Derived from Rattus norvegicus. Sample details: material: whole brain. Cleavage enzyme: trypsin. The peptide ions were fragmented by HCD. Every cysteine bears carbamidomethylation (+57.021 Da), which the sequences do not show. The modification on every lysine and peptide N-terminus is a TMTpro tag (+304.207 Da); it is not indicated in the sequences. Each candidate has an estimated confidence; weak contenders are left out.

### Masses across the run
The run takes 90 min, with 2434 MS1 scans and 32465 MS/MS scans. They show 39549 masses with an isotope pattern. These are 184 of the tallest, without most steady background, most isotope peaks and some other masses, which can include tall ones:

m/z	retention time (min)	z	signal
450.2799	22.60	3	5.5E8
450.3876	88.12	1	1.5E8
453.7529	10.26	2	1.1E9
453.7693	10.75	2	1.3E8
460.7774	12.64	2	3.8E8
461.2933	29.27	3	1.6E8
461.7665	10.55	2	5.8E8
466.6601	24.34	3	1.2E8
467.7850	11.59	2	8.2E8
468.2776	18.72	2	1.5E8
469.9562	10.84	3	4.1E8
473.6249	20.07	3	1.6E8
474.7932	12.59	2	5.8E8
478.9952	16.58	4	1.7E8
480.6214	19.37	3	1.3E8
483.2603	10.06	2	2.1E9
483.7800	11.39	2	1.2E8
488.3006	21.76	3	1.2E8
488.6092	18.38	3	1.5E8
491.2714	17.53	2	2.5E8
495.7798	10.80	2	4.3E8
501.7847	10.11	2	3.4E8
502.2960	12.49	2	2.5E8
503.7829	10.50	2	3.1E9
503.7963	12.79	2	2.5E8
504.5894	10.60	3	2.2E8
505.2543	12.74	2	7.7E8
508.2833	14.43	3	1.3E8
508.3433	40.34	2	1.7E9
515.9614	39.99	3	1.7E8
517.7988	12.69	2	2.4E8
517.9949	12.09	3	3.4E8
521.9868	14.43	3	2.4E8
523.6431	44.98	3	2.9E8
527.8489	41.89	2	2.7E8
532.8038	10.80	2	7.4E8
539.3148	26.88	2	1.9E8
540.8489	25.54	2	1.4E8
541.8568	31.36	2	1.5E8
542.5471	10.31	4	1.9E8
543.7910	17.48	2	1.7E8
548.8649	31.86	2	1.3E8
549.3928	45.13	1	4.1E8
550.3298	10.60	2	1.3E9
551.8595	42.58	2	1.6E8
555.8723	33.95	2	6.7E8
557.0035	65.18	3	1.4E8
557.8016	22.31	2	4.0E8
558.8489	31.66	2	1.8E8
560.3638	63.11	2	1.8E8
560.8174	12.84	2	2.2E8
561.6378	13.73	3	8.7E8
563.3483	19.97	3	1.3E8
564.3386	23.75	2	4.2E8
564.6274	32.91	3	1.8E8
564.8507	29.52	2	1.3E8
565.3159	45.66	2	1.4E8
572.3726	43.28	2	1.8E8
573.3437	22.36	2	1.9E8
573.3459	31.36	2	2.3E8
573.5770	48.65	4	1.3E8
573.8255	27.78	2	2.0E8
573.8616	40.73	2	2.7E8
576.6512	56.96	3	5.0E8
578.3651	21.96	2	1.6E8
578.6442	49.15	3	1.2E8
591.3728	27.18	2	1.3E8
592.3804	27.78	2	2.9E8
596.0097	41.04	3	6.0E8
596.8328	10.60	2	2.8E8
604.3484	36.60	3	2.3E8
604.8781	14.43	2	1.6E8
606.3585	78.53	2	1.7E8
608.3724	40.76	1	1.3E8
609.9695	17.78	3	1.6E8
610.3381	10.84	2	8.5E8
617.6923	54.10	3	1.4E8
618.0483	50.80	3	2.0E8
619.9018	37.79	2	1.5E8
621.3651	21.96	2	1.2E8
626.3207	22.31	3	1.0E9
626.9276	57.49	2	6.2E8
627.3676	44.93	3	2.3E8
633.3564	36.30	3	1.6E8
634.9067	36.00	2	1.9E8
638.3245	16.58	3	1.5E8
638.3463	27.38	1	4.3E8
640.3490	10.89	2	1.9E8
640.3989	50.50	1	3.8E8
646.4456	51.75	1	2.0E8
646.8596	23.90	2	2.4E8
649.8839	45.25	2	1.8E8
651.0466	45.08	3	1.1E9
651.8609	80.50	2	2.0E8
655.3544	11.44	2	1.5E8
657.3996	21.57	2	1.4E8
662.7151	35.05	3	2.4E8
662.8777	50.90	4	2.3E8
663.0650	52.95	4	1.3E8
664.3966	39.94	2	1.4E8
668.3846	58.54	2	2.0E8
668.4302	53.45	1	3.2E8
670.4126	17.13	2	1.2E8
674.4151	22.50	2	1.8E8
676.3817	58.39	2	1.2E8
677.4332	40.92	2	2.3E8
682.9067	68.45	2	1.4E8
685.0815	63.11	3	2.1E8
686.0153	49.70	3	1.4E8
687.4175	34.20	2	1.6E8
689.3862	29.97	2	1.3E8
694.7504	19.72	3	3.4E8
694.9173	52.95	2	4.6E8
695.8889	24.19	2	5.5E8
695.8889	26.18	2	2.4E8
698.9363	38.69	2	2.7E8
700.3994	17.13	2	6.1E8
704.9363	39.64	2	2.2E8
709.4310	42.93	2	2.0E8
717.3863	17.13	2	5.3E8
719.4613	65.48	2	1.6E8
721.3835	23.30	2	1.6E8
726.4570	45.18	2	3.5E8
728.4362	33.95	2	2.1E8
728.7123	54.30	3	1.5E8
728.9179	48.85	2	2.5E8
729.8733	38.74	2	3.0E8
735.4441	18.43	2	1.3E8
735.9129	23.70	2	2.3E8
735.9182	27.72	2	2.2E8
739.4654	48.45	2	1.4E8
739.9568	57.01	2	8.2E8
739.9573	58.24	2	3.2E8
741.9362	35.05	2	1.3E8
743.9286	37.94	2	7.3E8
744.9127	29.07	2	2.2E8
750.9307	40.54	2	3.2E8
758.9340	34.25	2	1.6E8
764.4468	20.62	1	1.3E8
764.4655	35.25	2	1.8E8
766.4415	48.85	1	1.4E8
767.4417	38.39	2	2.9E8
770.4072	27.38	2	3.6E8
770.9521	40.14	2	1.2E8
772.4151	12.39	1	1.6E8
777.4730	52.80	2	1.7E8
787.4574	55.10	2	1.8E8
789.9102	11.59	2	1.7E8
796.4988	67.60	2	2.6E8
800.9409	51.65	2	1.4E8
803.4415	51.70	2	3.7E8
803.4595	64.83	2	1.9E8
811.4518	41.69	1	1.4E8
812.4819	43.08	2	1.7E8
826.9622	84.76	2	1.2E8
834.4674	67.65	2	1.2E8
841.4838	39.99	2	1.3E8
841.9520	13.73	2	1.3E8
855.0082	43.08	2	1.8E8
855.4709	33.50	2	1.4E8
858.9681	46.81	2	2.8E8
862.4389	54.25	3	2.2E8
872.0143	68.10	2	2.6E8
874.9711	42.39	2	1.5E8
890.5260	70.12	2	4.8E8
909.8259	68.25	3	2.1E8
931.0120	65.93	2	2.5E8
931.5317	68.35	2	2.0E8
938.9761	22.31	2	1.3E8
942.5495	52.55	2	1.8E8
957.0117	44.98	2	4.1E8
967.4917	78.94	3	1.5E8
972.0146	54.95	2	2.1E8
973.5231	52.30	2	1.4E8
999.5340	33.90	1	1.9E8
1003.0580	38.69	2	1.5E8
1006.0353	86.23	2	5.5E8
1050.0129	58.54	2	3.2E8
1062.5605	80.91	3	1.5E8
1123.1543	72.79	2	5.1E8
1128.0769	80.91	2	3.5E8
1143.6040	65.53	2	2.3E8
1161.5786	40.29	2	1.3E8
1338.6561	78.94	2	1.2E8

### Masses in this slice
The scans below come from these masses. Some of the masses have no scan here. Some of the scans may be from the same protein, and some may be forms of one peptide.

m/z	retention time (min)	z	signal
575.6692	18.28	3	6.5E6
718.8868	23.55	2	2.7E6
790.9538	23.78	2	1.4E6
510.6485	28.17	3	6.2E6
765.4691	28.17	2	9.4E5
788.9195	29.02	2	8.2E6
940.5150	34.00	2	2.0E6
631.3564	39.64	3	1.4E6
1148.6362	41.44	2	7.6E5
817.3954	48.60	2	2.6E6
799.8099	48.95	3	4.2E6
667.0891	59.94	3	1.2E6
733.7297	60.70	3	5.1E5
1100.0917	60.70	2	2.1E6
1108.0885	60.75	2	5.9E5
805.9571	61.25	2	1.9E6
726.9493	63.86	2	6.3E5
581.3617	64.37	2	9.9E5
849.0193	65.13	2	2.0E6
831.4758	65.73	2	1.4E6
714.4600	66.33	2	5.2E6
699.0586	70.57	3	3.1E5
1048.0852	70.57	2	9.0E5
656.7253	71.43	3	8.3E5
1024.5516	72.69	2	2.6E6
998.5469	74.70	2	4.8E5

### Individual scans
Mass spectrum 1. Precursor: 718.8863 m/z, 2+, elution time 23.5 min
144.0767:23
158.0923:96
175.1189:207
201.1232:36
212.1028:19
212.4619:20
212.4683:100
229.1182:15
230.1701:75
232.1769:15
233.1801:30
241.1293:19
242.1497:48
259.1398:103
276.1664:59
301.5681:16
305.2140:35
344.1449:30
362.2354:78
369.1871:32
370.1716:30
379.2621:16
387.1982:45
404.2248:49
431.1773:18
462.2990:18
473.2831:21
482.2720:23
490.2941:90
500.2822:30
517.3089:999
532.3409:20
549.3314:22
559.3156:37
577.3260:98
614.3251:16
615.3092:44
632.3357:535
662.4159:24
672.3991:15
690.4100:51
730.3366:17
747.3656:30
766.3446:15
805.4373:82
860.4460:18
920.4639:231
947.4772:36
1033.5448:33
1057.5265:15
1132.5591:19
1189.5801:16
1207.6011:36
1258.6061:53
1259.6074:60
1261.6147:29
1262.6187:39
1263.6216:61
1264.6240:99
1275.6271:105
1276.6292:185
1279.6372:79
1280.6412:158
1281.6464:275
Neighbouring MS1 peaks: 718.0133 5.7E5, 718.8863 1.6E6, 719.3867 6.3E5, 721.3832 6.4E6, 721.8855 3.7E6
What it could be:
#1 GQSLDDLQTR (prob. 0.99)
Protein: Golgin A3 (Golga3, D3ZLD5)
Annotation: {"175.1189": "y_1", "276.1664": "y_2", "404.2248": "y_3", "517.3089": "y_4", "632.3357": "y_5", "747.3656": "y_6", "860.4460": "y_7", "947.4772": "y_8", "362.2354": "b_1", "490.2941": "b_2", "577.3260": "b_3", "690.4100": "b_4", "805.4373": "b_5", "920.4639": "b_6", "1033.5448": "b_7", "158.0923": "y_1-NH3", "259.1398": "y_2-NH3", "387.1982": "y_3-NH3", "500.2822": "y_4-NH3", "614.3251": "y_5-H2O", "615.3092": "y_5-NH3", "730.3366": "y_6-NH3", "1057.5265": "y_9-H2O", "559.3156": "b_3-H2O", "672.3991": "b_4-H2O", "462.2990": "a_2", "549.3314": "a_3", "662.4159": "a_4", "201.1232": "internal-SL", "229.1182": "internal-LD", "242.1497": "internal-LQ", "344.1449": "internal-LDD", "431.1773": "internal-SLDD", "305.2140": "whole tag"}

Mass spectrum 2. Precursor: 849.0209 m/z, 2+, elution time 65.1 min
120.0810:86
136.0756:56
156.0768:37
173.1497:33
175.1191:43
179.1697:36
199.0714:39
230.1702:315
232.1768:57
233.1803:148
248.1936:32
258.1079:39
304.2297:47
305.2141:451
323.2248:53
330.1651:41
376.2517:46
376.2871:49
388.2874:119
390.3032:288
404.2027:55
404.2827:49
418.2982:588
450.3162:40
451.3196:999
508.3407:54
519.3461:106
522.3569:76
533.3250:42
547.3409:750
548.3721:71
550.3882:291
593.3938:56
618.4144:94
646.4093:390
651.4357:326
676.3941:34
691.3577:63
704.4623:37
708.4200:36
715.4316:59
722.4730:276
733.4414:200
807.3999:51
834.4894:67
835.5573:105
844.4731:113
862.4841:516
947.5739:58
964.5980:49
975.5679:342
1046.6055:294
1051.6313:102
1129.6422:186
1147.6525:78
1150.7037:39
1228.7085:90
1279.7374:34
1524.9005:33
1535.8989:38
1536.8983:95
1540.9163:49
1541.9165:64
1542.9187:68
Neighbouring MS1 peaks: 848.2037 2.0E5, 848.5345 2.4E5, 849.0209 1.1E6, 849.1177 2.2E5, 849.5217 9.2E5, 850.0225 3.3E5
What it could be:
#1 LEVSELATVK (prob. 0.99)
Protein: Transcriptional regulator ATRX (Atrx, A0A8I6GFB1)
Annotation: {"451.3196": "y_1", "550.3882": "y_2", "651.4357": "y_3", "722.4730": "y_4", "835.5573": "y_5", "964.5980": "y_6", "1051.6313": "y_7", "1150.7037": "y_8", "1279.7374": "y_9", "418.2982": "b_1", "547.3409": "b_2", "646.4093": "b_3", "733.4414": "b_4", "862.4841": "b_5", "975.5679": "b_6", "1046.6055": "b_7", "1147.6525": "b_8", "704.4623": "y_4-H2O", "947.5739": "y_6-NH3", "715.4316": "b_4-H2O", "844.4731": "b_5-H2O", "1129.6422": "b_8-H2O", "1228.7085": "b_9-H2O", "390.3032": "a_1", "519.3461": "a_2", "618.4144": "a_3", "834.4894": "a_5", "330.1651": "internal-SEL", "305.2141": "whole tag"}

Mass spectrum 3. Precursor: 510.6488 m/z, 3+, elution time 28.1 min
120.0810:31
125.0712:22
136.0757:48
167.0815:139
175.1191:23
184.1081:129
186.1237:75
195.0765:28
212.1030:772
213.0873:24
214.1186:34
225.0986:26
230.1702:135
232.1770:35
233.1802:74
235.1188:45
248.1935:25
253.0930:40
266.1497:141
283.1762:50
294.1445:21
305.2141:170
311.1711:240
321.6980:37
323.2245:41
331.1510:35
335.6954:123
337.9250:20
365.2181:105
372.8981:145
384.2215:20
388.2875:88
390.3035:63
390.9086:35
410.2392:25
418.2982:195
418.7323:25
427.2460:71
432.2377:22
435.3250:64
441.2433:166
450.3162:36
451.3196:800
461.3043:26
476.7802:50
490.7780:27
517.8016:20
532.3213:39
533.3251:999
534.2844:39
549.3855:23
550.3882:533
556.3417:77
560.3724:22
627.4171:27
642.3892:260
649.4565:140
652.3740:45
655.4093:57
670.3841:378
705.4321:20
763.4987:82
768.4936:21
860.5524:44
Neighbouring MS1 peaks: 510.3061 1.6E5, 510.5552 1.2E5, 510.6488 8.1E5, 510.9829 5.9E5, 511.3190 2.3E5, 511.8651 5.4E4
What it could be:
#1 LDHPNVVK (prob. 0.99)
Protein: calcium/calmodulin-dependent protein kinase (Camkk2, A0ABK0L8F2)
Annotation: {"451.3196": "y_1", "550.3882": "y_2", "649.4565": "y_3", "763.4987": "y_4", "860.5524": "y_5", "418.2982": "b_1", "533.3251": "b_2", "670.3841": "b_3", "335.6954": "b_3^2", "384.2215": "b_4^2", "441.2433": "b_5^2", "490.7780": "b_6^2", "652.3740": "b_3-H2O", "432.2377": "b_5-H2O^2", "390.3035": "a_1", "642.3892": "a_3", "184.1081": "internal-PN-CO", "186.1237": "internal-NV-CO", "212.1030": "internal-PN", "214.1186": "internal-NV", "225.0986": "internal-DH-CO", "235.1188": "internal-HP", "253.0930": "internal-DH", "311.1711": "internal-PNV", "410.2392": "internal-PNVV", "305.2141": "whole tag"}

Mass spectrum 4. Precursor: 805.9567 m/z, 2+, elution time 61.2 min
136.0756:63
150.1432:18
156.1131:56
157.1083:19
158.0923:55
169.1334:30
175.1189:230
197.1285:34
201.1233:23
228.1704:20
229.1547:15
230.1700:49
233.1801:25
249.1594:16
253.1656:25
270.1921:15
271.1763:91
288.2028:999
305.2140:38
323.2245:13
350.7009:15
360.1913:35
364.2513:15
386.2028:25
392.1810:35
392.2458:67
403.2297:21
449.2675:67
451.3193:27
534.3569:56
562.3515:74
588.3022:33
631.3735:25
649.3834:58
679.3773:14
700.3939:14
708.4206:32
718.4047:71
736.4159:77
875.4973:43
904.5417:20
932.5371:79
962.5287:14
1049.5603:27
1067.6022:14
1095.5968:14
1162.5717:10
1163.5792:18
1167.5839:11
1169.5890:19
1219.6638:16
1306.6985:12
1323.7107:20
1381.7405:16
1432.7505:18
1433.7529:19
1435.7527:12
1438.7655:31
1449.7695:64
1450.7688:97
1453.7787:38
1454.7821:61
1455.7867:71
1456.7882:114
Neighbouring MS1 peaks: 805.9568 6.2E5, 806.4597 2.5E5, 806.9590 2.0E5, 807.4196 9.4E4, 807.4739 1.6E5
What it could be:
#1 SGLSSPVYIDLR (prob. 0.99)
Protein: Uridine 5'-monophosphate synthase (Umps, A0ABK0M2N2)
Annotation: {"175.1189": "y_1", "288.2028": "y_2", "403.2297": "y_3", "679.3773": "y_5", "875.4973": "y_7", "962.5287": "y_8", "1049.5603": "y_9", "1219.6638": "y_11", "392.2458": "b_1", "449.2675": "b_2", "562.3515": "b_3", "649.3834": "b_4", "736.4159": "b_5", "932.5371": "b_7", "1095.5968": "b_8", "1323.7107": "b_10", "157.1083": "y_1-H2O", "158.0923": "y_1-NH3", "270.1921": "y_2-H2O", "271.1763": "y_2-NH3", "386.2028": "y_3-NH3", "631.3735": "b_4-H2O", "718.4047": "b_5-H2O", "364.2513": "a_1", "534.3569": "a_3", "708.4206": "a_5", "904.5417": "a_7", "1067.6022": "a_8", "169.1334": "internal-PV-CO", "197.1285": "internal-PV", "201.1233": "internal-LS", "360.1913": "internal-PVY", "392.1810": "internal-YID", "588.3022": "internal-PVYID", "136.0756": "imm. Y", "305.2140": "whole tag"}

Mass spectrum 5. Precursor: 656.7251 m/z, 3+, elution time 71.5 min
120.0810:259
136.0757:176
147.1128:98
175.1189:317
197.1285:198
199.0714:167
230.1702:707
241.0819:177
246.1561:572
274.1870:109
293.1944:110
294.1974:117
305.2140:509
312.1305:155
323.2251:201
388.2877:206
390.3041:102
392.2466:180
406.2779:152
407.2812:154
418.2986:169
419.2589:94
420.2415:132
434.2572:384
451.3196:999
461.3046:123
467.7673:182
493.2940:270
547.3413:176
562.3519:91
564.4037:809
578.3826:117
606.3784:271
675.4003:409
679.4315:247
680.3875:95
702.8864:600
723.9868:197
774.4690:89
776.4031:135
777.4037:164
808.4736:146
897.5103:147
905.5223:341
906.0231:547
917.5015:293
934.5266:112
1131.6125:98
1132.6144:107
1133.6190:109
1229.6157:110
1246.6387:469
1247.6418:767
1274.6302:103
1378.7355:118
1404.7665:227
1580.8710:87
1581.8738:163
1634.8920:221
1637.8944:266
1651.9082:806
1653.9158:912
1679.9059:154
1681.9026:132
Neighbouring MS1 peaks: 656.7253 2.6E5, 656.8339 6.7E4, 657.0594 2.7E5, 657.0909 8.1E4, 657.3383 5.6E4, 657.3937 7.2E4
What it could be:
#1 STIGRDLLEDLK (prob. 0.99)
Protein: Annexin A4 (Anxa4, P55260)
Annotation: {"451.3196": "y_1", "564.4037": "y_2", "679.4315": "y_3", "808.4736": "y_4", "392.2466": "b_1", "493.2940": "b_2", "606.3784": "b_3", "934.5266": "b_6", "467.7673": "b_6^2", "1404.7665": "b_10", "702.8864": "b_10^2", "917.5015": "b_6-NH3", "578.3826": "a_3", "305.2140": "whole tag"}

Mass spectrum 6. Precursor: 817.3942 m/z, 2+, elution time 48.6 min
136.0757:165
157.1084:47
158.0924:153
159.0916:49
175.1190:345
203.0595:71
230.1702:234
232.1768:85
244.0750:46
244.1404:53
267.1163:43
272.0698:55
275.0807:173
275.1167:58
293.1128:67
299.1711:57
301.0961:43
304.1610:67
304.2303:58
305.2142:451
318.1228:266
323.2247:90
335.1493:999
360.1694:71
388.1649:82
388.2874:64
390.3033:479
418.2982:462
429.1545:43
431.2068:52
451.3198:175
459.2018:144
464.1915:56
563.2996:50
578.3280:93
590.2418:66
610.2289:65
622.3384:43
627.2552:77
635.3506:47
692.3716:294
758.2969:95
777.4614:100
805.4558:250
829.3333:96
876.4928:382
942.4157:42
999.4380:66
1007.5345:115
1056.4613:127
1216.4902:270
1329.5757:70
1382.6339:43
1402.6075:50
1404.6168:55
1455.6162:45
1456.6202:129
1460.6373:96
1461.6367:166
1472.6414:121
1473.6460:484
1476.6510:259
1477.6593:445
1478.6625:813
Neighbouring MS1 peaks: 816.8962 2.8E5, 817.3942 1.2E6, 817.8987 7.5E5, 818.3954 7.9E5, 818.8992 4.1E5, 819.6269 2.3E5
What it could be:
#1 ICGGLAMYECR (prob. 0.99)
Protein: Ubiquitin carboxyl-terminal hydrolase CYLD (Cyld, Q66H62)
Annotation: {"175.1190": "y_1", "335.1493": "y_2", "464.1915": "y_3", "627.2552": "y_4", "758.2969": "y_5", "829.3333": "y_6", "942.4157": "y_7", "999.4380": "y_8", "1056.4613": "y_9", "1216.4902": "y_10", "418.2982": "b_1", "578.3280": "b_2", "635.3506": "b_3", "692.3716": "b_4", "805.4558": "b_5", "876.4928": "b_6", "1007.5345": "b_7", "157.1084": "y_1-H2O", "158.0924": "y_1-NH3", "318.1228": "y_2-NH3", "610.2289": "y_4-NH3", "390.3033": "a_1", "777.4614": "a_5", "275.0807": "internal-CGG", "293.1128": "internal-YE", "299.1711": "internal-GGLA", "388.1649": "internal-CGGL", "136.0757": "imm. Y", "305.2142": "whole tag"}

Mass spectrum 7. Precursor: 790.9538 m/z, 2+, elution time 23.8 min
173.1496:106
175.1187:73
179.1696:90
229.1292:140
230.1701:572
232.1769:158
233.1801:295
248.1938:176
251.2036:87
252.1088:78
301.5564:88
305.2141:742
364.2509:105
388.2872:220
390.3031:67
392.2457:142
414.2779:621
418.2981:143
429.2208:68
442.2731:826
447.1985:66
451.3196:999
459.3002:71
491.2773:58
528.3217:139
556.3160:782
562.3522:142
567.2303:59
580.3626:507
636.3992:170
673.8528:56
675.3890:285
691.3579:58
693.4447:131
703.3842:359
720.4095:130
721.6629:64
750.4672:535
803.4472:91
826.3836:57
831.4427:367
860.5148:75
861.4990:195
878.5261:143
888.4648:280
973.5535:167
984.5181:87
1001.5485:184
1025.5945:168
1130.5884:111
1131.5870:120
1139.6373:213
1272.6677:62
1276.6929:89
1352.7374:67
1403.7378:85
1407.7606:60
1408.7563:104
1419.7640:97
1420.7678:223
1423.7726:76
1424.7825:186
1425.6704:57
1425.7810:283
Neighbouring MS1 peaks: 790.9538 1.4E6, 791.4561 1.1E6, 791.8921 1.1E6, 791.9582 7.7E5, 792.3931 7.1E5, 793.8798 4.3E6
What it could be:
#1 HNFQGIEK (prob. 0.99)
Protein: Exocyst complex component 2 (Exoc2, O54921)
Annotation: {"451.3196": "y_1", "580.3626": "y_2", "693.4447": "y_3", "750.4672": "y_4", "878.5261": "y_5", "1025.5945": "y_6", "1139.6373": "y_7", "442.2731": "b_1", "556.3160": "b_2", "703.3842": "b_3", "831.4427": "b_4", "888.4648": "b_5", "1001.5485": "b_6", "1130.5884": "b_7", "562.3522": "y_2-H2O", "860.5148": "y_5-H2O", "861.4990": "y_5-NH3", "984.5181": "b_6-NH3", "414.2779": "a_1", "528.3217": "a_2", "675.3890": "a_3", "803.4472": "a_4", "973.5535": "a_6", "447.1985": "internal-NFQG", "305.2141": "whole tag", "1131.5870": "b_7 13C"}

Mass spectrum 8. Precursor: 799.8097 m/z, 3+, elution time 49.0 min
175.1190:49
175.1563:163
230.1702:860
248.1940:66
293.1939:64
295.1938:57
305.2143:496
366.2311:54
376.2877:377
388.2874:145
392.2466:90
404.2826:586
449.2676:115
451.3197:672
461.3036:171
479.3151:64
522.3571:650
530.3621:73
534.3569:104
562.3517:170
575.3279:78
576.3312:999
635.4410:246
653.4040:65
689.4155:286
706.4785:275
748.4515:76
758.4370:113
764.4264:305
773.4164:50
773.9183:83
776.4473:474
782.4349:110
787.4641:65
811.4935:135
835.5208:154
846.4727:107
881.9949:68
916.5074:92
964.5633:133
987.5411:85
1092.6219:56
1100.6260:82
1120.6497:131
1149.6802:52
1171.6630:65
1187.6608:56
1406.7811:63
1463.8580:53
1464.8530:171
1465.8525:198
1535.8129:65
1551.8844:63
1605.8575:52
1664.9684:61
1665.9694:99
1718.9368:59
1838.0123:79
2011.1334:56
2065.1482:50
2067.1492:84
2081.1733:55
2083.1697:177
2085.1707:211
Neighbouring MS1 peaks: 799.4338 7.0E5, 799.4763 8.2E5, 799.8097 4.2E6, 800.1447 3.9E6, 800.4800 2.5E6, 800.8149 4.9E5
What it could be:
#1 VGDLSPKQEEALAK (prob. 0.99)
Protein: SEC14-like protein 2 (Sec14l2, Q99MS0)
Annotation: {"451.3197": "y_1", "522.3571": "y_2", "635.4410": "y_3", "706.4785": "y_4", "835.5208": "y_5", "964.5633": "y_6", "1092.6219": "y_7", "811.4935": "y_9^2", "404.2826": "b_1", "461.3036": "b_2", "576.3312": "b_3", "689.4155": "b_4", "776.4473": "b_5", "653.4040": "b_7^2", "846.4727": "b_10^2", "881.9949": "b_11^2", "758.4370": "b_5-H2O", "376.2877": "a_1", "748.4515": "a_5", "530.3621": "internal-PK", "787.4641": "internal-PKQE", "916.5074": "internal-PKQEE", "987.5411": "internal-PKQEEA", "305.2143": "whole tag"}

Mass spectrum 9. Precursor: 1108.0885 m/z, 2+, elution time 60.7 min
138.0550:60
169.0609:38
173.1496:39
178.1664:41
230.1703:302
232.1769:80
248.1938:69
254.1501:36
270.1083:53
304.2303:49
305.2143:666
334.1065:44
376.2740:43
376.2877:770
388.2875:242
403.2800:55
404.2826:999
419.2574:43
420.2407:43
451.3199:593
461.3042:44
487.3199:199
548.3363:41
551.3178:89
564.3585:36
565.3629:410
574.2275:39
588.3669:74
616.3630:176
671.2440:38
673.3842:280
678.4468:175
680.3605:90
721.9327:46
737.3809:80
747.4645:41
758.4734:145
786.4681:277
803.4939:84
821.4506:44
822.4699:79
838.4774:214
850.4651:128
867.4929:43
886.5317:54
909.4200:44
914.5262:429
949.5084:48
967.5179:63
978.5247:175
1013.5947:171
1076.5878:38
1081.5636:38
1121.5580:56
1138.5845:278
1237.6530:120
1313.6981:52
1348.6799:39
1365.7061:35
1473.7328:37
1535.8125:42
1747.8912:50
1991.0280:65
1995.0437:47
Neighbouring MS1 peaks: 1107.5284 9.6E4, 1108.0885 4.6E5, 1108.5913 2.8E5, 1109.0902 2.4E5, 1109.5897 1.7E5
What it could be:
#1 VM(+15.99)EGLQVGNECLNK (prob. 0.99)
Protein: Charged multivesicular body protein 6 (Chmp6, A0A8I6AQ75)
Annotation: {"451.3199": "y_1", "565.3629": "y_2", "678.4468": "y_3", "838.4774": "y_4", "967.5179": "y_5", "1081.5636": "y_6", "1138.5845": "y_7", "1237.6530": "y_8", "1365.7061": "y_9", "1535.8125": "y_11", "404.2826": "b_1", "551.3178": "b_2", "680.3605": "b_3", "737.3809": "b_4", "850.4651": "b_5", "978.5247": "b_6", "548.3363": "y_2-NH3", "821.4506": "y_4-NH3", "949.5084": "y_5-H2O", "1121.5580": "y_7-NH3", "1348.6799": "y_9-NH3", "1747.8912": "y_13-CH4SO", "487.3199": "b_2-CH4SO", "616.3630": "b_3-CH4SO", "673.3842": "b_4-CH4SO", "786.4681": "b_5-CH4SO", "914.5262": "b_6-CH4SO", "1013.5947": "b_7-CH4SO", "1313.6981": "b_10-CH4SO", "1473.7328": "b_11-CH4SO", "376.2877": "a_1", "822.4699": "a_5", "334.1065": "internal-M(+15.99)EG", "305.2143": "whole tag"}

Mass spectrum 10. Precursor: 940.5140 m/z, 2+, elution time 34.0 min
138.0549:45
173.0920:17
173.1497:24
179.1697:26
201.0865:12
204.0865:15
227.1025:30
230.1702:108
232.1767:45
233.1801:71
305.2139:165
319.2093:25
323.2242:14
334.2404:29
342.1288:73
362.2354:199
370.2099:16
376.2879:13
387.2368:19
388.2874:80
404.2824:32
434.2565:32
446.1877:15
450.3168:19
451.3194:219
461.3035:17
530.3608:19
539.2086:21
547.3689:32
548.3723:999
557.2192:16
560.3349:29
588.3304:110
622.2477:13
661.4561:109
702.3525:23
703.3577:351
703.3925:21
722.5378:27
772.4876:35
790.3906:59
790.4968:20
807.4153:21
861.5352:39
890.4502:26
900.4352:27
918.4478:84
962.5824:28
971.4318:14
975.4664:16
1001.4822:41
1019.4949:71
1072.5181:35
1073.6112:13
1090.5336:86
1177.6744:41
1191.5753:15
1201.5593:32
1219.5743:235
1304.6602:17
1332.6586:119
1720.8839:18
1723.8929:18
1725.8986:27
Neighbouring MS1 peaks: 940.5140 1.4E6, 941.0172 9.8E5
What it could be:
#1 GPEDSQTAELPK (prob. 0.99)
Protein: Zinc transporter ZIP12 (Slc39a12, A0ABK0LAK9)
Annotation: {"451.3194": "y_1", "548.3723": "y_2", "661.4561": "y_3", "790.4968": "y_4", "861.5352": "y_5", "962.5824": "y_6", "1177.6744": "y_8", "362.2354": "b_1", "588.3304": "b_3", "703.3577": "b_4", "790.3906": "b_5", "918.4478": "b_6", "1019.4949": "b_7", "1090.5336": "b_8", "1219.5743": "b_9", "1332.6586": "b_10", "530.3608": "y_2-H2O", "772.4876": "y_4-H2O", "1073.6112": "y_7-NH3", "900.4352": "b_6-H2O", "1001.4822": "b_7-H2O", "1072.5181": "b_8-H2O", "1201.5593": "b_9-H2O", "334.2404": "a_1", "560.3349": "a_3", "890.4502": "a_6", "1191.5753": "a_9", "1304.6602": "a_10", "173.0920": "internal-TA", "201.0865": "internal-AE", "227.1025": "internal-PE", "342.1288": "internal-PED", "557.2192": "internal-PEDSQ", "305.2139": "whole tag"}

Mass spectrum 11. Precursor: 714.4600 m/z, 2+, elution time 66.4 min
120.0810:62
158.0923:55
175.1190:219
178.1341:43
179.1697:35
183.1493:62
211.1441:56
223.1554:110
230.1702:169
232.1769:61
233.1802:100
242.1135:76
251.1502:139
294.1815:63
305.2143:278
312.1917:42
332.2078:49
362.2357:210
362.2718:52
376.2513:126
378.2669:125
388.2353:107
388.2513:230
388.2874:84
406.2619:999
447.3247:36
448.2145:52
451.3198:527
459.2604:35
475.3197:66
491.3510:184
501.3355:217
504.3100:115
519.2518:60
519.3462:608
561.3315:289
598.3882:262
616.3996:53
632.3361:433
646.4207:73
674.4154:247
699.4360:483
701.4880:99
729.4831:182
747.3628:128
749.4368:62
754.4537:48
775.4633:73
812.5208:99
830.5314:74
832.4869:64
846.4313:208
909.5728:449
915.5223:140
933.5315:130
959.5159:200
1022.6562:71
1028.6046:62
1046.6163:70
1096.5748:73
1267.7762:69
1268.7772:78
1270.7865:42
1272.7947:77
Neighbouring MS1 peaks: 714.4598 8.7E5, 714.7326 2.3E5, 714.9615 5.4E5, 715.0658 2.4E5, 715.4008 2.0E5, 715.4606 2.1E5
What it could be:
#1 TLPITFK (prob. 0.80)
#2 TIPLTFK (prob. 0.20)
Protein: Excitatory amino acid transporter 1 (Slc1a3, P24942) (or a close relative)
Annotation (top candidate): {"451.3198": "y_1", "598.3882": "y_2", "699.4360": "y_3", "812.5208": "y_4", "909.5728": "y_5", "1022.6562": "y_6", "406.2619": "b_1", "519.3462": "b_2", "616.3996": "b_3", "729.4831": "b_4", "830.5314": "b_5", "501.3355": "b_2-H2O", "378.2669": "a_1", "491.3510": "a_2", "701.4880": "a_4", "183.1493": "internal-LP-CO", "211.1441": "internal-LP", "294.1815": "internal-PIT-H2O", "312.1917": "internal-PIT", "459.2604": "internal-PITF", "120.0810": "imm. F", "305.2143": "whole tag"}

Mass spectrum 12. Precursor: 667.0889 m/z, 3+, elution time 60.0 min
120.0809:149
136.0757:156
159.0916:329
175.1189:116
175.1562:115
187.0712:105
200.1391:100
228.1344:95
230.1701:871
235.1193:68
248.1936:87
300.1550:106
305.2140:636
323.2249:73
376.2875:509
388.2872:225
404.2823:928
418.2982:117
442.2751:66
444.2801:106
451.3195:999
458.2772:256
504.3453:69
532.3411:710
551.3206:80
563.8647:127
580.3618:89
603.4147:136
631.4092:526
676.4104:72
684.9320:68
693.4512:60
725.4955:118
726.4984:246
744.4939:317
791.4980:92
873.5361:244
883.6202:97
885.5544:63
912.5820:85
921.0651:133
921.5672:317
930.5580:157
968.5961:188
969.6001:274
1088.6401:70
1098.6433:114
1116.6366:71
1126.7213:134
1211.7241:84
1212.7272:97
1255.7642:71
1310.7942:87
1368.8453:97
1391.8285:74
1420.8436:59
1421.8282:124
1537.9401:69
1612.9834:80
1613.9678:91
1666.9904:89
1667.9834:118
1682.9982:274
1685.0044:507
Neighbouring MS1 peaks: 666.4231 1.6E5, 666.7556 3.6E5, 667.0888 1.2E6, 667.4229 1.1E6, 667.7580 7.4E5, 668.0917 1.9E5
What it could be:
#1 VQVLEGWKK (prob. 0.99)
Protein: NAD(P)H dehydrogenase [quinone] 1 (Nqo1, P05982)
Annotation: {"451.3195": "y_1", "883.6202": "y_2", "1126.7213": "y_4", "563.8647": "y_4^2", "1255.7642": "y_5", "1368.8453": "y_6", "684.9320": "y_6^2", "404.2823": "b_1", "532.3411": "b_2", "631.4092": "b_3", "744.4939": "b_4", "873.5361": "b_5", "930.5580": "b_6", "1116.6366": "b_7", "676.4104": "y_6-NH3^2", "376.2875": "a_1", "504.3453": "a_2", "603.4147": "a_3", "1088.6401": "a_7", "187.0712": "internal-EG", "200.1391": "internal-QV-CO", "228.1344": "internal-QV", "300.1550": "internal-LEG", "159.0916": "imm. W", "305.2140": "whole tag"}

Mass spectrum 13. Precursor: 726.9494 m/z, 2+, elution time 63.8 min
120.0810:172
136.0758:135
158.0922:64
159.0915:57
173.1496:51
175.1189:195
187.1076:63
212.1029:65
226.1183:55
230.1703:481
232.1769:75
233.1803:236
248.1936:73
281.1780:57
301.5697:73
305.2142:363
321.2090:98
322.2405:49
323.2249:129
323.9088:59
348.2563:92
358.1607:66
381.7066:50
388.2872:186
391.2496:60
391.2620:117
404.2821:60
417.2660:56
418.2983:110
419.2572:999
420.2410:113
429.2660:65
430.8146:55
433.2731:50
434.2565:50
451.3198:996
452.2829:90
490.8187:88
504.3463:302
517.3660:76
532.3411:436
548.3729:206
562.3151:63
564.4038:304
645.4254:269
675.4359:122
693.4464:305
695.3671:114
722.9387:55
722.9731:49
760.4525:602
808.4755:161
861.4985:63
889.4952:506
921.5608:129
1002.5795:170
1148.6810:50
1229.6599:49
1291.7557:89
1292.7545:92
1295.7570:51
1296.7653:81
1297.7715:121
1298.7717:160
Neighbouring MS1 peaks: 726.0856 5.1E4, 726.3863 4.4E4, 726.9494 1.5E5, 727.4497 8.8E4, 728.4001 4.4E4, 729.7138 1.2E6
What it could be:
#1 NILDEIK (prob. 0.99)
Protein: Ras-related and estrogen-regulated growth inhibitor (Rerg, A6IMK1)
Annotation: {"451.3198": "y_1", "564.4038": "y_2", "693.4464": "y_3", "808.4755": "y_4", "921.5608": "y_5", "419.2572": "b_1", "532.3411": "b_2", "645.4254": "b_3", "760.4525": "b_4", "889.4952": "b_5", "1002.5795": "b_6", "675.4359": "y_3-H2O", "391.2620": "a_1", "504.3463": "a_2", "861.4985": "a_5", "358.1607": "internal-LDE", "305.2142": "whole tag"}

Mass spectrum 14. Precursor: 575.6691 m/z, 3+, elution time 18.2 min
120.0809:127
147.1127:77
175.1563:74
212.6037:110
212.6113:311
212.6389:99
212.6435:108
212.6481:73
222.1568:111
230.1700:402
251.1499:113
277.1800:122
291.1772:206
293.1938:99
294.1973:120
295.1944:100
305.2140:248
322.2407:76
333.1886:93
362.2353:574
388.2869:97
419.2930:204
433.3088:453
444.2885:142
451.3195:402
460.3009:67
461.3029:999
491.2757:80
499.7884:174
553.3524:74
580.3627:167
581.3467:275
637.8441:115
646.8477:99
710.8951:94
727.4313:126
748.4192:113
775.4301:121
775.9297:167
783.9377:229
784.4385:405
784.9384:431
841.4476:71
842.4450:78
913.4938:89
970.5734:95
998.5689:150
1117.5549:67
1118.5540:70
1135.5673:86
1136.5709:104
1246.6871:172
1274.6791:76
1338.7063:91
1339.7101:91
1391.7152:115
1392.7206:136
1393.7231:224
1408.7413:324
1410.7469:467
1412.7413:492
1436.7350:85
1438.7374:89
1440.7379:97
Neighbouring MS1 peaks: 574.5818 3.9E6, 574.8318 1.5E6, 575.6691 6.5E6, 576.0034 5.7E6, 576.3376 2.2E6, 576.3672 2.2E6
What it could be:
#1 RHLTGEFEK (prob. 0.99)
Protein: GTP-binding nuclear protein Ran, testis-specific isoform (Rasl2-9, Q8K586) (or a close relative)
Annotation: {"451.3195": "y_1", "580.3627": "y_2", "727.4313": "y_3", "913.4938": "y_5", "998.5689": "b_6", "499.7884": "b_6^2", "1274.6791": "b_8", "637.8441": "b_8^2", "433.3088": "y_1-H2O", "581.3467": "b_2-NH3", "291.1772": "b_2-NH3^2", "491.2757": "b_6-NH3^2", "970.5734": "a_6", "1246.6871": "a_8", "120.0809": "imm. F", "305.2140": "whole tag"}

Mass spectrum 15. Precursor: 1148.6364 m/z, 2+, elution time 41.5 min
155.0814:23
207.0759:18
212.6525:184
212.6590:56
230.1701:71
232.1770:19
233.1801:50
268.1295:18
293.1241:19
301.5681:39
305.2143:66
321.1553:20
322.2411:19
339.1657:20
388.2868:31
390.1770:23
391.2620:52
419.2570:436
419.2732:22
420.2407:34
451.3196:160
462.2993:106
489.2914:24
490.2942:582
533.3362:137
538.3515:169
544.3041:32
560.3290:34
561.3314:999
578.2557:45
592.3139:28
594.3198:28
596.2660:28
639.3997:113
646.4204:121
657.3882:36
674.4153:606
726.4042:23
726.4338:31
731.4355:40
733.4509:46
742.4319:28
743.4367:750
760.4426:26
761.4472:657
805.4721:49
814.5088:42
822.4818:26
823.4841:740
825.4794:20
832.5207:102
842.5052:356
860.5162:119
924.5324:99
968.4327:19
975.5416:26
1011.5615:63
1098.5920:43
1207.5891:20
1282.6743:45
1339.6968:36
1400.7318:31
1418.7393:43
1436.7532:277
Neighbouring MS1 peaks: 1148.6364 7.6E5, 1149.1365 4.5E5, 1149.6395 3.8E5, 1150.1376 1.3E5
What it could be:
#1 NAAISVPGPSSSTPSTSK (prob. 0.99)
Protein: Protein phosphatase 4, regulatory subunit 4 (Ppp4r4, A0A8I6ADF5)
Annotation: {"451.3196": "y_1", "538.3515": "y_2", "639.3997": "y_3", "726.4338": "y_4", "823.4841": "y_5", "924.5324": "y_6", "1011.5615": "y_7", "1098.5920": "y_8", "1282.6743": "y_10", "1339.6968": "y_11", "1436.7532": "y_12", "419.2570": "b_1", "490.2942": "b_2", "561.3314": "b_3", "674.4153": "b_4", "761.4472": "b_5", "860.5162": "b_6", "805.4721": "y_5-H2O", "1418.7393": "y_12-H2O", "544.3041": "b_3-NH3", "657.3882": "b_4-NH3", "743.4367": "b_5-H2O", "842.5052": "b_6-H2O", "391.2620": "a_1", "462.2993": "a_2", "533.3362": "a_3", "646.4204": "a_4", "733.4509": "a_5", "832.5207": "a_6", "155.0814": "internal-PG", "339.1657": "internal-PGPS", "305.2143": "whole tag"}

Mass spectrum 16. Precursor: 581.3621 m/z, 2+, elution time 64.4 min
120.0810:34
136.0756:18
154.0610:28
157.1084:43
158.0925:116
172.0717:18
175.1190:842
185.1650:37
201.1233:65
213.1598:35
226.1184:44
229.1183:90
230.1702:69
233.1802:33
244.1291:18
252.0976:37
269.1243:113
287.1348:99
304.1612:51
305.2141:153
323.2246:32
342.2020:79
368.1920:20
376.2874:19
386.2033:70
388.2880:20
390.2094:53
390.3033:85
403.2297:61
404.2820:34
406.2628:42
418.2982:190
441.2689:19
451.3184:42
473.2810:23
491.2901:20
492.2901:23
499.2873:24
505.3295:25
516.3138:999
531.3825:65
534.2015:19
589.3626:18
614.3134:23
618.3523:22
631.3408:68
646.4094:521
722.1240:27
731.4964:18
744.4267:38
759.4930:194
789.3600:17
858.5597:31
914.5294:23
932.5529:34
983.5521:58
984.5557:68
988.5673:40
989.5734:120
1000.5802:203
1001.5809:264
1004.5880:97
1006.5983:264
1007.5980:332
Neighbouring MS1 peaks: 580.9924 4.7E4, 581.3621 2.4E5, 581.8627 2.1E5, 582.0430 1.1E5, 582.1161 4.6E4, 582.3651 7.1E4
What it could be:
#1 LIDIVER (prob. 0.45)
#2 LIDVIER (prob. 0.05)
#3 LLDVLER (prob. 0.05)
Annotation (top candidate): {"175.1190": "y_1", "304.1612": "y_2", "403.2297": "y_3", "516.3138": "y_4", "631.3408": "y_5", "744.4267": "y_6", "418.2982": "b_1", "531.3825": "b_2", "646.4094": "b_3", "759.4930": "b_4", "858.5597": "b_5", "157.1084": "y_1-H2O", "158.0925": "y_1-NH3", "287.1348": "y_2-NH3", "386.2033": "y_3-NH3", "499.2873": "y_4-NH3", "614.3134": "y_5-NH3", "390.3033": "a_1", "731.4964": "a_4", "185.1650": "internal-IV-CO", "201.1233": "internal-ID-CO", "213.1598": "internal-IV", "229.1183": "internal-ID", "342.2020": "internal-IDI", "441.2689": "internal-IDIV", "305.2141": "whole tag"}

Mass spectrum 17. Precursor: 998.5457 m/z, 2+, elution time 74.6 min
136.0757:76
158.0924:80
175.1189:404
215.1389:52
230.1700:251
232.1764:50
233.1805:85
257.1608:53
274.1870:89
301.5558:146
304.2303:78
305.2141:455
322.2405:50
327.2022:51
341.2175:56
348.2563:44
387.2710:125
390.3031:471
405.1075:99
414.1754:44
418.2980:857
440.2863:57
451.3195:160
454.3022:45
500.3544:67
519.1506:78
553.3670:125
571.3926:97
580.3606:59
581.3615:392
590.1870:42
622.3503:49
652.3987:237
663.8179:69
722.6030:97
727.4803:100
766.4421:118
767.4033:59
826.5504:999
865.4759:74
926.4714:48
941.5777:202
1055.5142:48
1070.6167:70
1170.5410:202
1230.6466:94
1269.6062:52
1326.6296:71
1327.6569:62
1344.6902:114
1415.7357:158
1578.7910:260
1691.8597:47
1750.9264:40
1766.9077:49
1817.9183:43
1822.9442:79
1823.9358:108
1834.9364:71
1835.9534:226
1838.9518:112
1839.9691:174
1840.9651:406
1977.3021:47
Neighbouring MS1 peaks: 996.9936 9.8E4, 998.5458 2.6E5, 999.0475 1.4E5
What it could be:
#1 LYANCEDVGVAILVR (prob. 0.99)
Protein: Cytoglobin (Cygb, Q921A4)
Annotation: {"175.1189": "y_1", "274.1870": "y_2", "387.2710": "y_3", "500.3544": "y_4", "571.3926": "y_5", "727.4803": "y_7", "826.5504": "y_8", "941.5777": "y_9", "1070.6167": "y_10", "1230.6466": "y_11", "1344.6902": "y_12", "1415.7357": "y_13", "1578.7910": "y_14", "418.2980": "b_1", "581.3615": "b_2", "652.3987": "b_3", "766.4421": "b_4", "926.4714": "b_5", "1055.5142": "b_6", "1170.5410": "b_7", "1269.6062": "b_8", "1326.6296": "b_9", "158.0924": "y_1-NH3", "257.1608": "y_2-NH3", "1327.6569": "y_12-NH3", "390.3031": "a_1", "553.3670": "a_2", "327.2022": "internal-VGVA", "341.2175": "internal-GVAI", "405.1075": "internal-CED", "519.1506": "internal-NCED", "136.0757": "imm. Y", "305.2141": "whole tag"}

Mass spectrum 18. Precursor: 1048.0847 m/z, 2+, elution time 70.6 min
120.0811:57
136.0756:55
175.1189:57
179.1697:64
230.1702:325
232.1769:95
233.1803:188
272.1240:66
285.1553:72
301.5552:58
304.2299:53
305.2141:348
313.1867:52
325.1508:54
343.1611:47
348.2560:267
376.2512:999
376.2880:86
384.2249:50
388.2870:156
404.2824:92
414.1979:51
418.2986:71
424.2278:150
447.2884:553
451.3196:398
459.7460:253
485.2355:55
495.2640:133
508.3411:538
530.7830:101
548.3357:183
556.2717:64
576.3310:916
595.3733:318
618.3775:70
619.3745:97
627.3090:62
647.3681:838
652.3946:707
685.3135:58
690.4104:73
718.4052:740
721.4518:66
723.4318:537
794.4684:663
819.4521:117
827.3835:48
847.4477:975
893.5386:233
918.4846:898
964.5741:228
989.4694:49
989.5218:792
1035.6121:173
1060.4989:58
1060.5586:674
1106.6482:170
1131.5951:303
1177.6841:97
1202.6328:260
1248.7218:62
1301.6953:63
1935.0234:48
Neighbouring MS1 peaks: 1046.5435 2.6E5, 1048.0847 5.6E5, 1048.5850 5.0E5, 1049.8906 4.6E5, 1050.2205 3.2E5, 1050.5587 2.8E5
What it could be:
#1 AAEAAEAAAAAVAAGSGK (prob. 0.99)
Protein: Zinc finger TRAF-type-containing protein 1 (Zftraf1, P0DW89)
Annotation: {"451.3196": "y_1", "508.3411": "y_2", "595.3733": "y_3", "652.3946": "y_4", "723.4318": "y_5", "794.4684": "y_6", "893.5386": "y_7", "964.5741": "y_8", "1035.6121": "y_9", "1106.6482": "y_10", "1177.6841": "y_11", "1248.7218": "y_12", "376.2512": "b_1", "447.2884": "b_2", "576.3310": "b_3", "647.3681": "b_4", "718.4052": "b_5", "847.4477": "b_6", "918.4846": "b_7", "989.5218": "b_8", "1060.5586": "b_9", "1131.5951": "b_10", "1202.6328": "b_11", "1301.6953": "b_12", "348.2560": "a_1", "548.3357": "a_3", "619.3745": "a_4", "690.4104": "a_5", "819.4521": "a_6", "272.1240": "internal-AEA", "285.1553": "internal-AAAA", "313.1867": "internal-AAAV", "343.1611": "internal-AEAA", "305.2141": "whole tag"}

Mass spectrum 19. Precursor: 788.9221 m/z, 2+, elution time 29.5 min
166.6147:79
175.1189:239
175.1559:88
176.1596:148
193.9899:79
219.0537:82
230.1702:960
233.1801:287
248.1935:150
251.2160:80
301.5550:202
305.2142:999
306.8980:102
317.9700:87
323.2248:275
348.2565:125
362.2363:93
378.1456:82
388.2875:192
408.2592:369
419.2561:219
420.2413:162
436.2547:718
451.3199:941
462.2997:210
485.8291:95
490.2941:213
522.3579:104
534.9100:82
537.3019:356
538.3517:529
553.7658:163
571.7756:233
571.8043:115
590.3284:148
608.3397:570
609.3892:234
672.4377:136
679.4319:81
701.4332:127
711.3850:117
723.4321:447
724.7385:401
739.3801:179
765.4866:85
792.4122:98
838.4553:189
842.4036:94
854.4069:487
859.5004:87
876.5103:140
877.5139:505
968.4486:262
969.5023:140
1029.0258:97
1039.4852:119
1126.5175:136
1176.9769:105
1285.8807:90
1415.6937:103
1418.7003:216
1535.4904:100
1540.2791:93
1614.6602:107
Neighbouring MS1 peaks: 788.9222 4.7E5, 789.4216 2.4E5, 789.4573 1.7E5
What it could be:
#1 MTAMDNASK (prob. 0.99)
Protein: ATP synthase F(1) complex subunit gamma, mitochondrial (Atp5f1c, P35435)
Annotation: {"451.3199": "y_1", "538.3517": "y_2", "609.3892": "y_3", "723.4321": "y_4", "838.4553": "y_5", "969.5023": "y_6", "436.2547": "b_1", "537.3019": "b_2", "608.3397": "b_3", "739.3801": "b_4", "854.4069": "b_5", "968.4486": "b_6", "1039.4852": "b_7", "1126.5175": "b_8", "590.3284": "b_3-H2O", "408.2592": "a_1", "711.3850": "a_4", "305.2142": "whole tag"}

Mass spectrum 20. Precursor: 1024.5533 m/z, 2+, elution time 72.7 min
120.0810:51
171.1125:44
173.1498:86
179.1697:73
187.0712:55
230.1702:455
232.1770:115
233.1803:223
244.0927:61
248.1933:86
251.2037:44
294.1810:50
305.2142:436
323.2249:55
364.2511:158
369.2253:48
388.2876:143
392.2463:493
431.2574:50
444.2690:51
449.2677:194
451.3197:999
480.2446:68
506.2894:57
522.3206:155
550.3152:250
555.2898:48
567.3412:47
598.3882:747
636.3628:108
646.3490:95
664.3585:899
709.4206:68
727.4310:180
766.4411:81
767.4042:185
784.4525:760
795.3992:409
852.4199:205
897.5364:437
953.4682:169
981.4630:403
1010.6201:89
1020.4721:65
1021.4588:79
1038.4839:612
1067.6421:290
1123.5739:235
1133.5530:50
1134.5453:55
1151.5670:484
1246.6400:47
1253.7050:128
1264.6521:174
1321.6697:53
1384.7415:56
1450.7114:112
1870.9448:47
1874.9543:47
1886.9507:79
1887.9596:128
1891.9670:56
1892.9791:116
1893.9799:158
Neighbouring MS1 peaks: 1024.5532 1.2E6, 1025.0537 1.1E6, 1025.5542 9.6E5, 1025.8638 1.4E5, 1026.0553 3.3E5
What it could be:
#1 SGTNMGEGLLGEFK (prob. 0.99)
Protein: Diacylglycerol kinase (Dgke, A0A096UWG9)
Annotation: {"451.3197": "y_1", "598.3882": "y_2", "727.4310": "y_3", "784.4525": "y_4", "897.5364": "y_5", "1010.6201": "y_6", "1067.6421": "y_7", "1253.7050": "y_9", "1384.7415": "y_10", "392.2463": "b_1", "449.2677": "b_2", "550.3152": "b_3", "664.3585": "b_4", "795.3992": "b_5", "852.4199": "b_6", "981.4630": "b_7", "1038.4839": "b_8", "1151.5670": "b_9", "1264.6521": "b_10", "1321.6697": "b_11", "1450.7114": "b_12", "709.4206": "y_3-H2O", "766.4411": "y_4-H2O", "431.2574": "b_2-H2O", "646.3490": "b_4-H2O", "1020.4721": "b_8-H2O", "1021.4588": "b_8-NH3", "1133.5530": "b_9-H2O", "1134.5453": "b_9-NH3", "1246.6400": "b_10-H2O", "364.2511": "a_1", "522.3206": "a_3", "636.3628": "a_4", "767.4042": "a_5", "953.4682": "a_7", "1123.5739": "a_9", "171.1125": "internal-GL", "187.0712": "internal-GE", "244.0927": "internal-GEG", "120.0810": "imm. F", "305.2142": "whole tag"}

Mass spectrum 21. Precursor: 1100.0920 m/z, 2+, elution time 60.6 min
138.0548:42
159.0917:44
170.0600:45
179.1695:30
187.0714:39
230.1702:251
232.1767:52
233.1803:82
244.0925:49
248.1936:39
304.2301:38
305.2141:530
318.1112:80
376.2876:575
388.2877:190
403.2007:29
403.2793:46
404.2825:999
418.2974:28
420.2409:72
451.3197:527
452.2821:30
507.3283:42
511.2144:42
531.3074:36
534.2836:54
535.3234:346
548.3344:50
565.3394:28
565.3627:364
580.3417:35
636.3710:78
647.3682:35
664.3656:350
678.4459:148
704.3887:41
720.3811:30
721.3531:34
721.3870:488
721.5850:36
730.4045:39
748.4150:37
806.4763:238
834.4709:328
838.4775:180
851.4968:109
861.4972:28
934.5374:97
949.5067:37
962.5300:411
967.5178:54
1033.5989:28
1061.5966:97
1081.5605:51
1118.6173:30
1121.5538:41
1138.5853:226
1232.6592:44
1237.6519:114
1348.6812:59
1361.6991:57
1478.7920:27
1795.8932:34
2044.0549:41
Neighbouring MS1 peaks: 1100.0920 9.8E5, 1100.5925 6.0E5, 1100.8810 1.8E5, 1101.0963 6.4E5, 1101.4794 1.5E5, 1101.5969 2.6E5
Relative to scan 9, this peptide measures about 15.99 Da lighter. The peaks in common include that scan's y_1, y_2, y_3, y_4, y_5, y_6, y_7 and y_8. Shifted by that mass: scan 9's b_2 to 535.3234, b_3 to 664.3656, b_4 to 721.3870, b_5 to 834.4709, b_6 to 962.5300.
What it could be:
#1 VMEGLQVGNECLNK (prob. 0.99)
Protein: Charged multivesicular body protein 6 (Chmp6, A0A8I6AQ75)
Annotation: {"451.3197": "y_1", "565.3627": "y_2", "678.4459": "y_3", "838.4775": "y_4", "967.5178": "y_5", "1081.5605": "y_6", "1138.5853": "y_7", "1237.6519": "y_8", "1478.7920": "y_10", "1795.8932": "y_13", "404.2825": "b_1", "535.3234": "b_2", "664.3656": "b_3", "721.3870": "b_4", "834.4709": "b_5", "962.5300": "b_6", "1061.5966": "b_7", "1118.6173": "b_8", "1232.6592": "b_9", "1361.6991": "b_10", "548.3344": "y_2-NH3", "949.5067": "y_5-H2O", "1121.5538": "y_7-NH3", "1348.6812": "y_9-NH3", "376.2876": "a_1", "507.3283": "a_2", "636.3710": "a_3", "806.4763": "a_5", "934.5374": "a_6", "1033.5989": "a_7", "187.0714": "internal-EG", "244.0925": "internal-NE", "318.1112": "internal-MEG", "305.2141": "whole tag"}

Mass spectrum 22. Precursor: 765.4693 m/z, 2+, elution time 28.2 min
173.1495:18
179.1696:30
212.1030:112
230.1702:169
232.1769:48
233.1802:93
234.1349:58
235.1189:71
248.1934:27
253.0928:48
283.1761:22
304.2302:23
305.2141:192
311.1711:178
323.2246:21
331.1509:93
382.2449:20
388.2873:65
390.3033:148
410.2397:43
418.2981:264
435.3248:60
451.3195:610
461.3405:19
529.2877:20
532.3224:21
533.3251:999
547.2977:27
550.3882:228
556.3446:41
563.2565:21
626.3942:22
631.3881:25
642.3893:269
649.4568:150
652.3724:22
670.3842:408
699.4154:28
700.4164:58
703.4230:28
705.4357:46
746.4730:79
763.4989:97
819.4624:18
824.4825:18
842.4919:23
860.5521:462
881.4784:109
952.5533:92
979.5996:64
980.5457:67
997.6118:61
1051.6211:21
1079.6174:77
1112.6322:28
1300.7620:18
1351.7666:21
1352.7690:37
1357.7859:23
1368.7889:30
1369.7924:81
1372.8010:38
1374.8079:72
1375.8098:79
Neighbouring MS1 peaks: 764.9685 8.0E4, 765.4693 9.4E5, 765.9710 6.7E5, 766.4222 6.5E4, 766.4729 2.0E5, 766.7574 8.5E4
The same neutral mass as scan 3, at another charge and at about the same time. The peaks in common include scan 3's b_1, b_2, b_3, y_1, y_2, y_3, y_4 and y_5.
What it could be:
#1 LDHPNVVK (prob. 0.99)
Protein: calcium/calmodulin-dependent protein kinase (Camkk2, A0ABK0L8F2)
Annotation: {"451.3195": "y_1", "550.3882": "y_2", "649.4568": "y_3", "763.4989": "y_4", "860.5521": "y_5", "997.6118": "y_6", "1112.6322": "y_7", "418.2981": "b_1", "533.3251": "b_2", "670.3842": "b_3", "881.4784": "b_5", "980.5457": "b_6", "1079.6174": "b_7", "746.4730": "y_4-NH3", "652.3724": "b_3-H2O", "390.3033": "a_1", "642.3893": "a_3", "952.5533": "a_6", "1051.6211": "a_7", "212.1030": "internal-PN", "235.1189": "internal-HP", "253.0928": "internal-DH", "311.1711": "internal-PNV", "410.2397": "internal-PNVV", "305.2141": "whole tag"}

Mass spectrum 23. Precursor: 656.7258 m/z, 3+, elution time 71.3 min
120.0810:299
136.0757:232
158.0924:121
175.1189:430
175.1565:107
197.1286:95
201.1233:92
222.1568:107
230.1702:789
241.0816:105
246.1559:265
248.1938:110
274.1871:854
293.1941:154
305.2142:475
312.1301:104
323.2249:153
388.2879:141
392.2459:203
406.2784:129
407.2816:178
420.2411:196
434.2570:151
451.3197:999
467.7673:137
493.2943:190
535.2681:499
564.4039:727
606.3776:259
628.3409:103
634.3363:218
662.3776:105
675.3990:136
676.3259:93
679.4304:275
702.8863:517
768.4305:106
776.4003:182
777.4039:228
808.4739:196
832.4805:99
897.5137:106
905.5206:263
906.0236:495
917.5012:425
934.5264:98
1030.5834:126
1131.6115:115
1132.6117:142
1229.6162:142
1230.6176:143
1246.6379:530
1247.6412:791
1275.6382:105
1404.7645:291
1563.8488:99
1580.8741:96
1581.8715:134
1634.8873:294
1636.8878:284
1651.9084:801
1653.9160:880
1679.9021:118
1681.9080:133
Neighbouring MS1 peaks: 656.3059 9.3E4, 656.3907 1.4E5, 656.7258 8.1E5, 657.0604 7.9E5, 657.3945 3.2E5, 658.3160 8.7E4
Same precursor as scan 5 and at about the same time. Shared peaks include scan 5's b_6, b_6^2, b_10, b_10^2, y_1, y_2, y_3 and y_4.
What it could be:
#1 STIGRDLLEDLK (prob. 0.99)
Protein: Annexin A4 (Anxa4, P55260)
Annotation: {"451.3197": "y_1", "564.4039": "y_2", "679.4304": "y_3", "808.4739": "y_4", "392.2459": "b_1", "493.2943": "b_2", "606.3776": "b_3", "934.5264": "b_6", "467.7673": "b_6^2", "1404.7645": "b_10", "702.8863": "b_10^2", "917.5012": "b_6-NH3", "1030.5834": "b_7-NH3", "305.2142": "whole tag"}

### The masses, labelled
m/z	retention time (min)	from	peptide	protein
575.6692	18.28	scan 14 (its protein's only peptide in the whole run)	RHLTGEFEK	Rasl2-9 (or a close relative) (rests on one peptide)
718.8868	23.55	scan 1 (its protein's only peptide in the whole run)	GQSLDDLQTR	Golga3 (rests on one peptide)
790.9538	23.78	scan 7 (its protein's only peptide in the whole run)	HNFQGIEK	Exoc2 (rests on one peptide)
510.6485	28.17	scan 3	LDHPNVVK	Camkk2
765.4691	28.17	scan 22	LDHPNVVK	Camkk2
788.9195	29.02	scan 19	MTAMDNASK	Atp5f1c
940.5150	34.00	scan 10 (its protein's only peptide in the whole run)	GPEDSQTAELPK	Slc39a12 (rests on one peptide)
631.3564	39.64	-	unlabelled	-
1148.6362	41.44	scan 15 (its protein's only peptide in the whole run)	NAAISVPGPSSSTPSTSK	Ppp4r4 (rests on one peptide)
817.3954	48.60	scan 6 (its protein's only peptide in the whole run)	ICGGLAMYECR	Cyld (rests on one peptide)
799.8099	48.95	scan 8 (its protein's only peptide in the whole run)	VGDLSPKQEEALAK	Sec14l2 (rests on one peptide)
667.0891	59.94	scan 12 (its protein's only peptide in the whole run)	VQVLEGWKK	Nqo1 (rests on one peptide)
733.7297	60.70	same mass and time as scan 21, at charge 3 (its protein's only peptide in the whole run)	VMEGLQVGNECLNK	Chmp6 (rests on one peptide)
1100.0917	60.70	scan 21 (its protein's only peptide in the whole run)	VMEGLQVGNECLNK	Chmp6 (rests on one peptide)
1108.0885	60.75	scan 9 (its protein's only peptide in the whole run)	VM(+15.99)EGLQVGNECLNK	Chmp6 (rests on one peptide)
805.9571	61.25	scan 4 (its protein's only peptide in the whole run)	SGLSSPVYIDLR	Umps (rests on one peptide)
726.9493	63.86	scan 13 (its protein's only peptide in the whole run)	NILDEIK	Rerg (rests on one peptide)
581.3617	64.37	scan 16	LIDIVER (only a guess)	-
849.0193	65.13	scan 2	LEVSELATVK	Atrx
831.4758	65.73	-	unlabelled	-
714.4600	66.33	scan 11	TLPITFK (I or L uncertain)	Slc1a3 (or a close relative)
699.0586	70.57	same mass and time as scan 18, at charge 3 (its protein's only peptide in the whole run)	AAEAAEAAAAAVAAGSGK	Zftraf1 (rests on one peptide)
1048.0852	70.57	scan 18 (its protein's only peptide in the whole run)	AAEAAEAAAAAVAAGSGK	Zftraf1 (rests on one peptide)
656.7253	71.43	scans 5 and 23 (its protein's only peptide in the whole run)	STIGRDLLEDLK	Anxa4 (rests on one peptide)
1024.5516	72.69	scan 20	SGTNMGEGLLGEFK	Dgke
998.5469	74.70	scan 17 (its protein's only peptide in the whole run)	LYANCEDVGVAILVR	Cygb (rests on one peptide)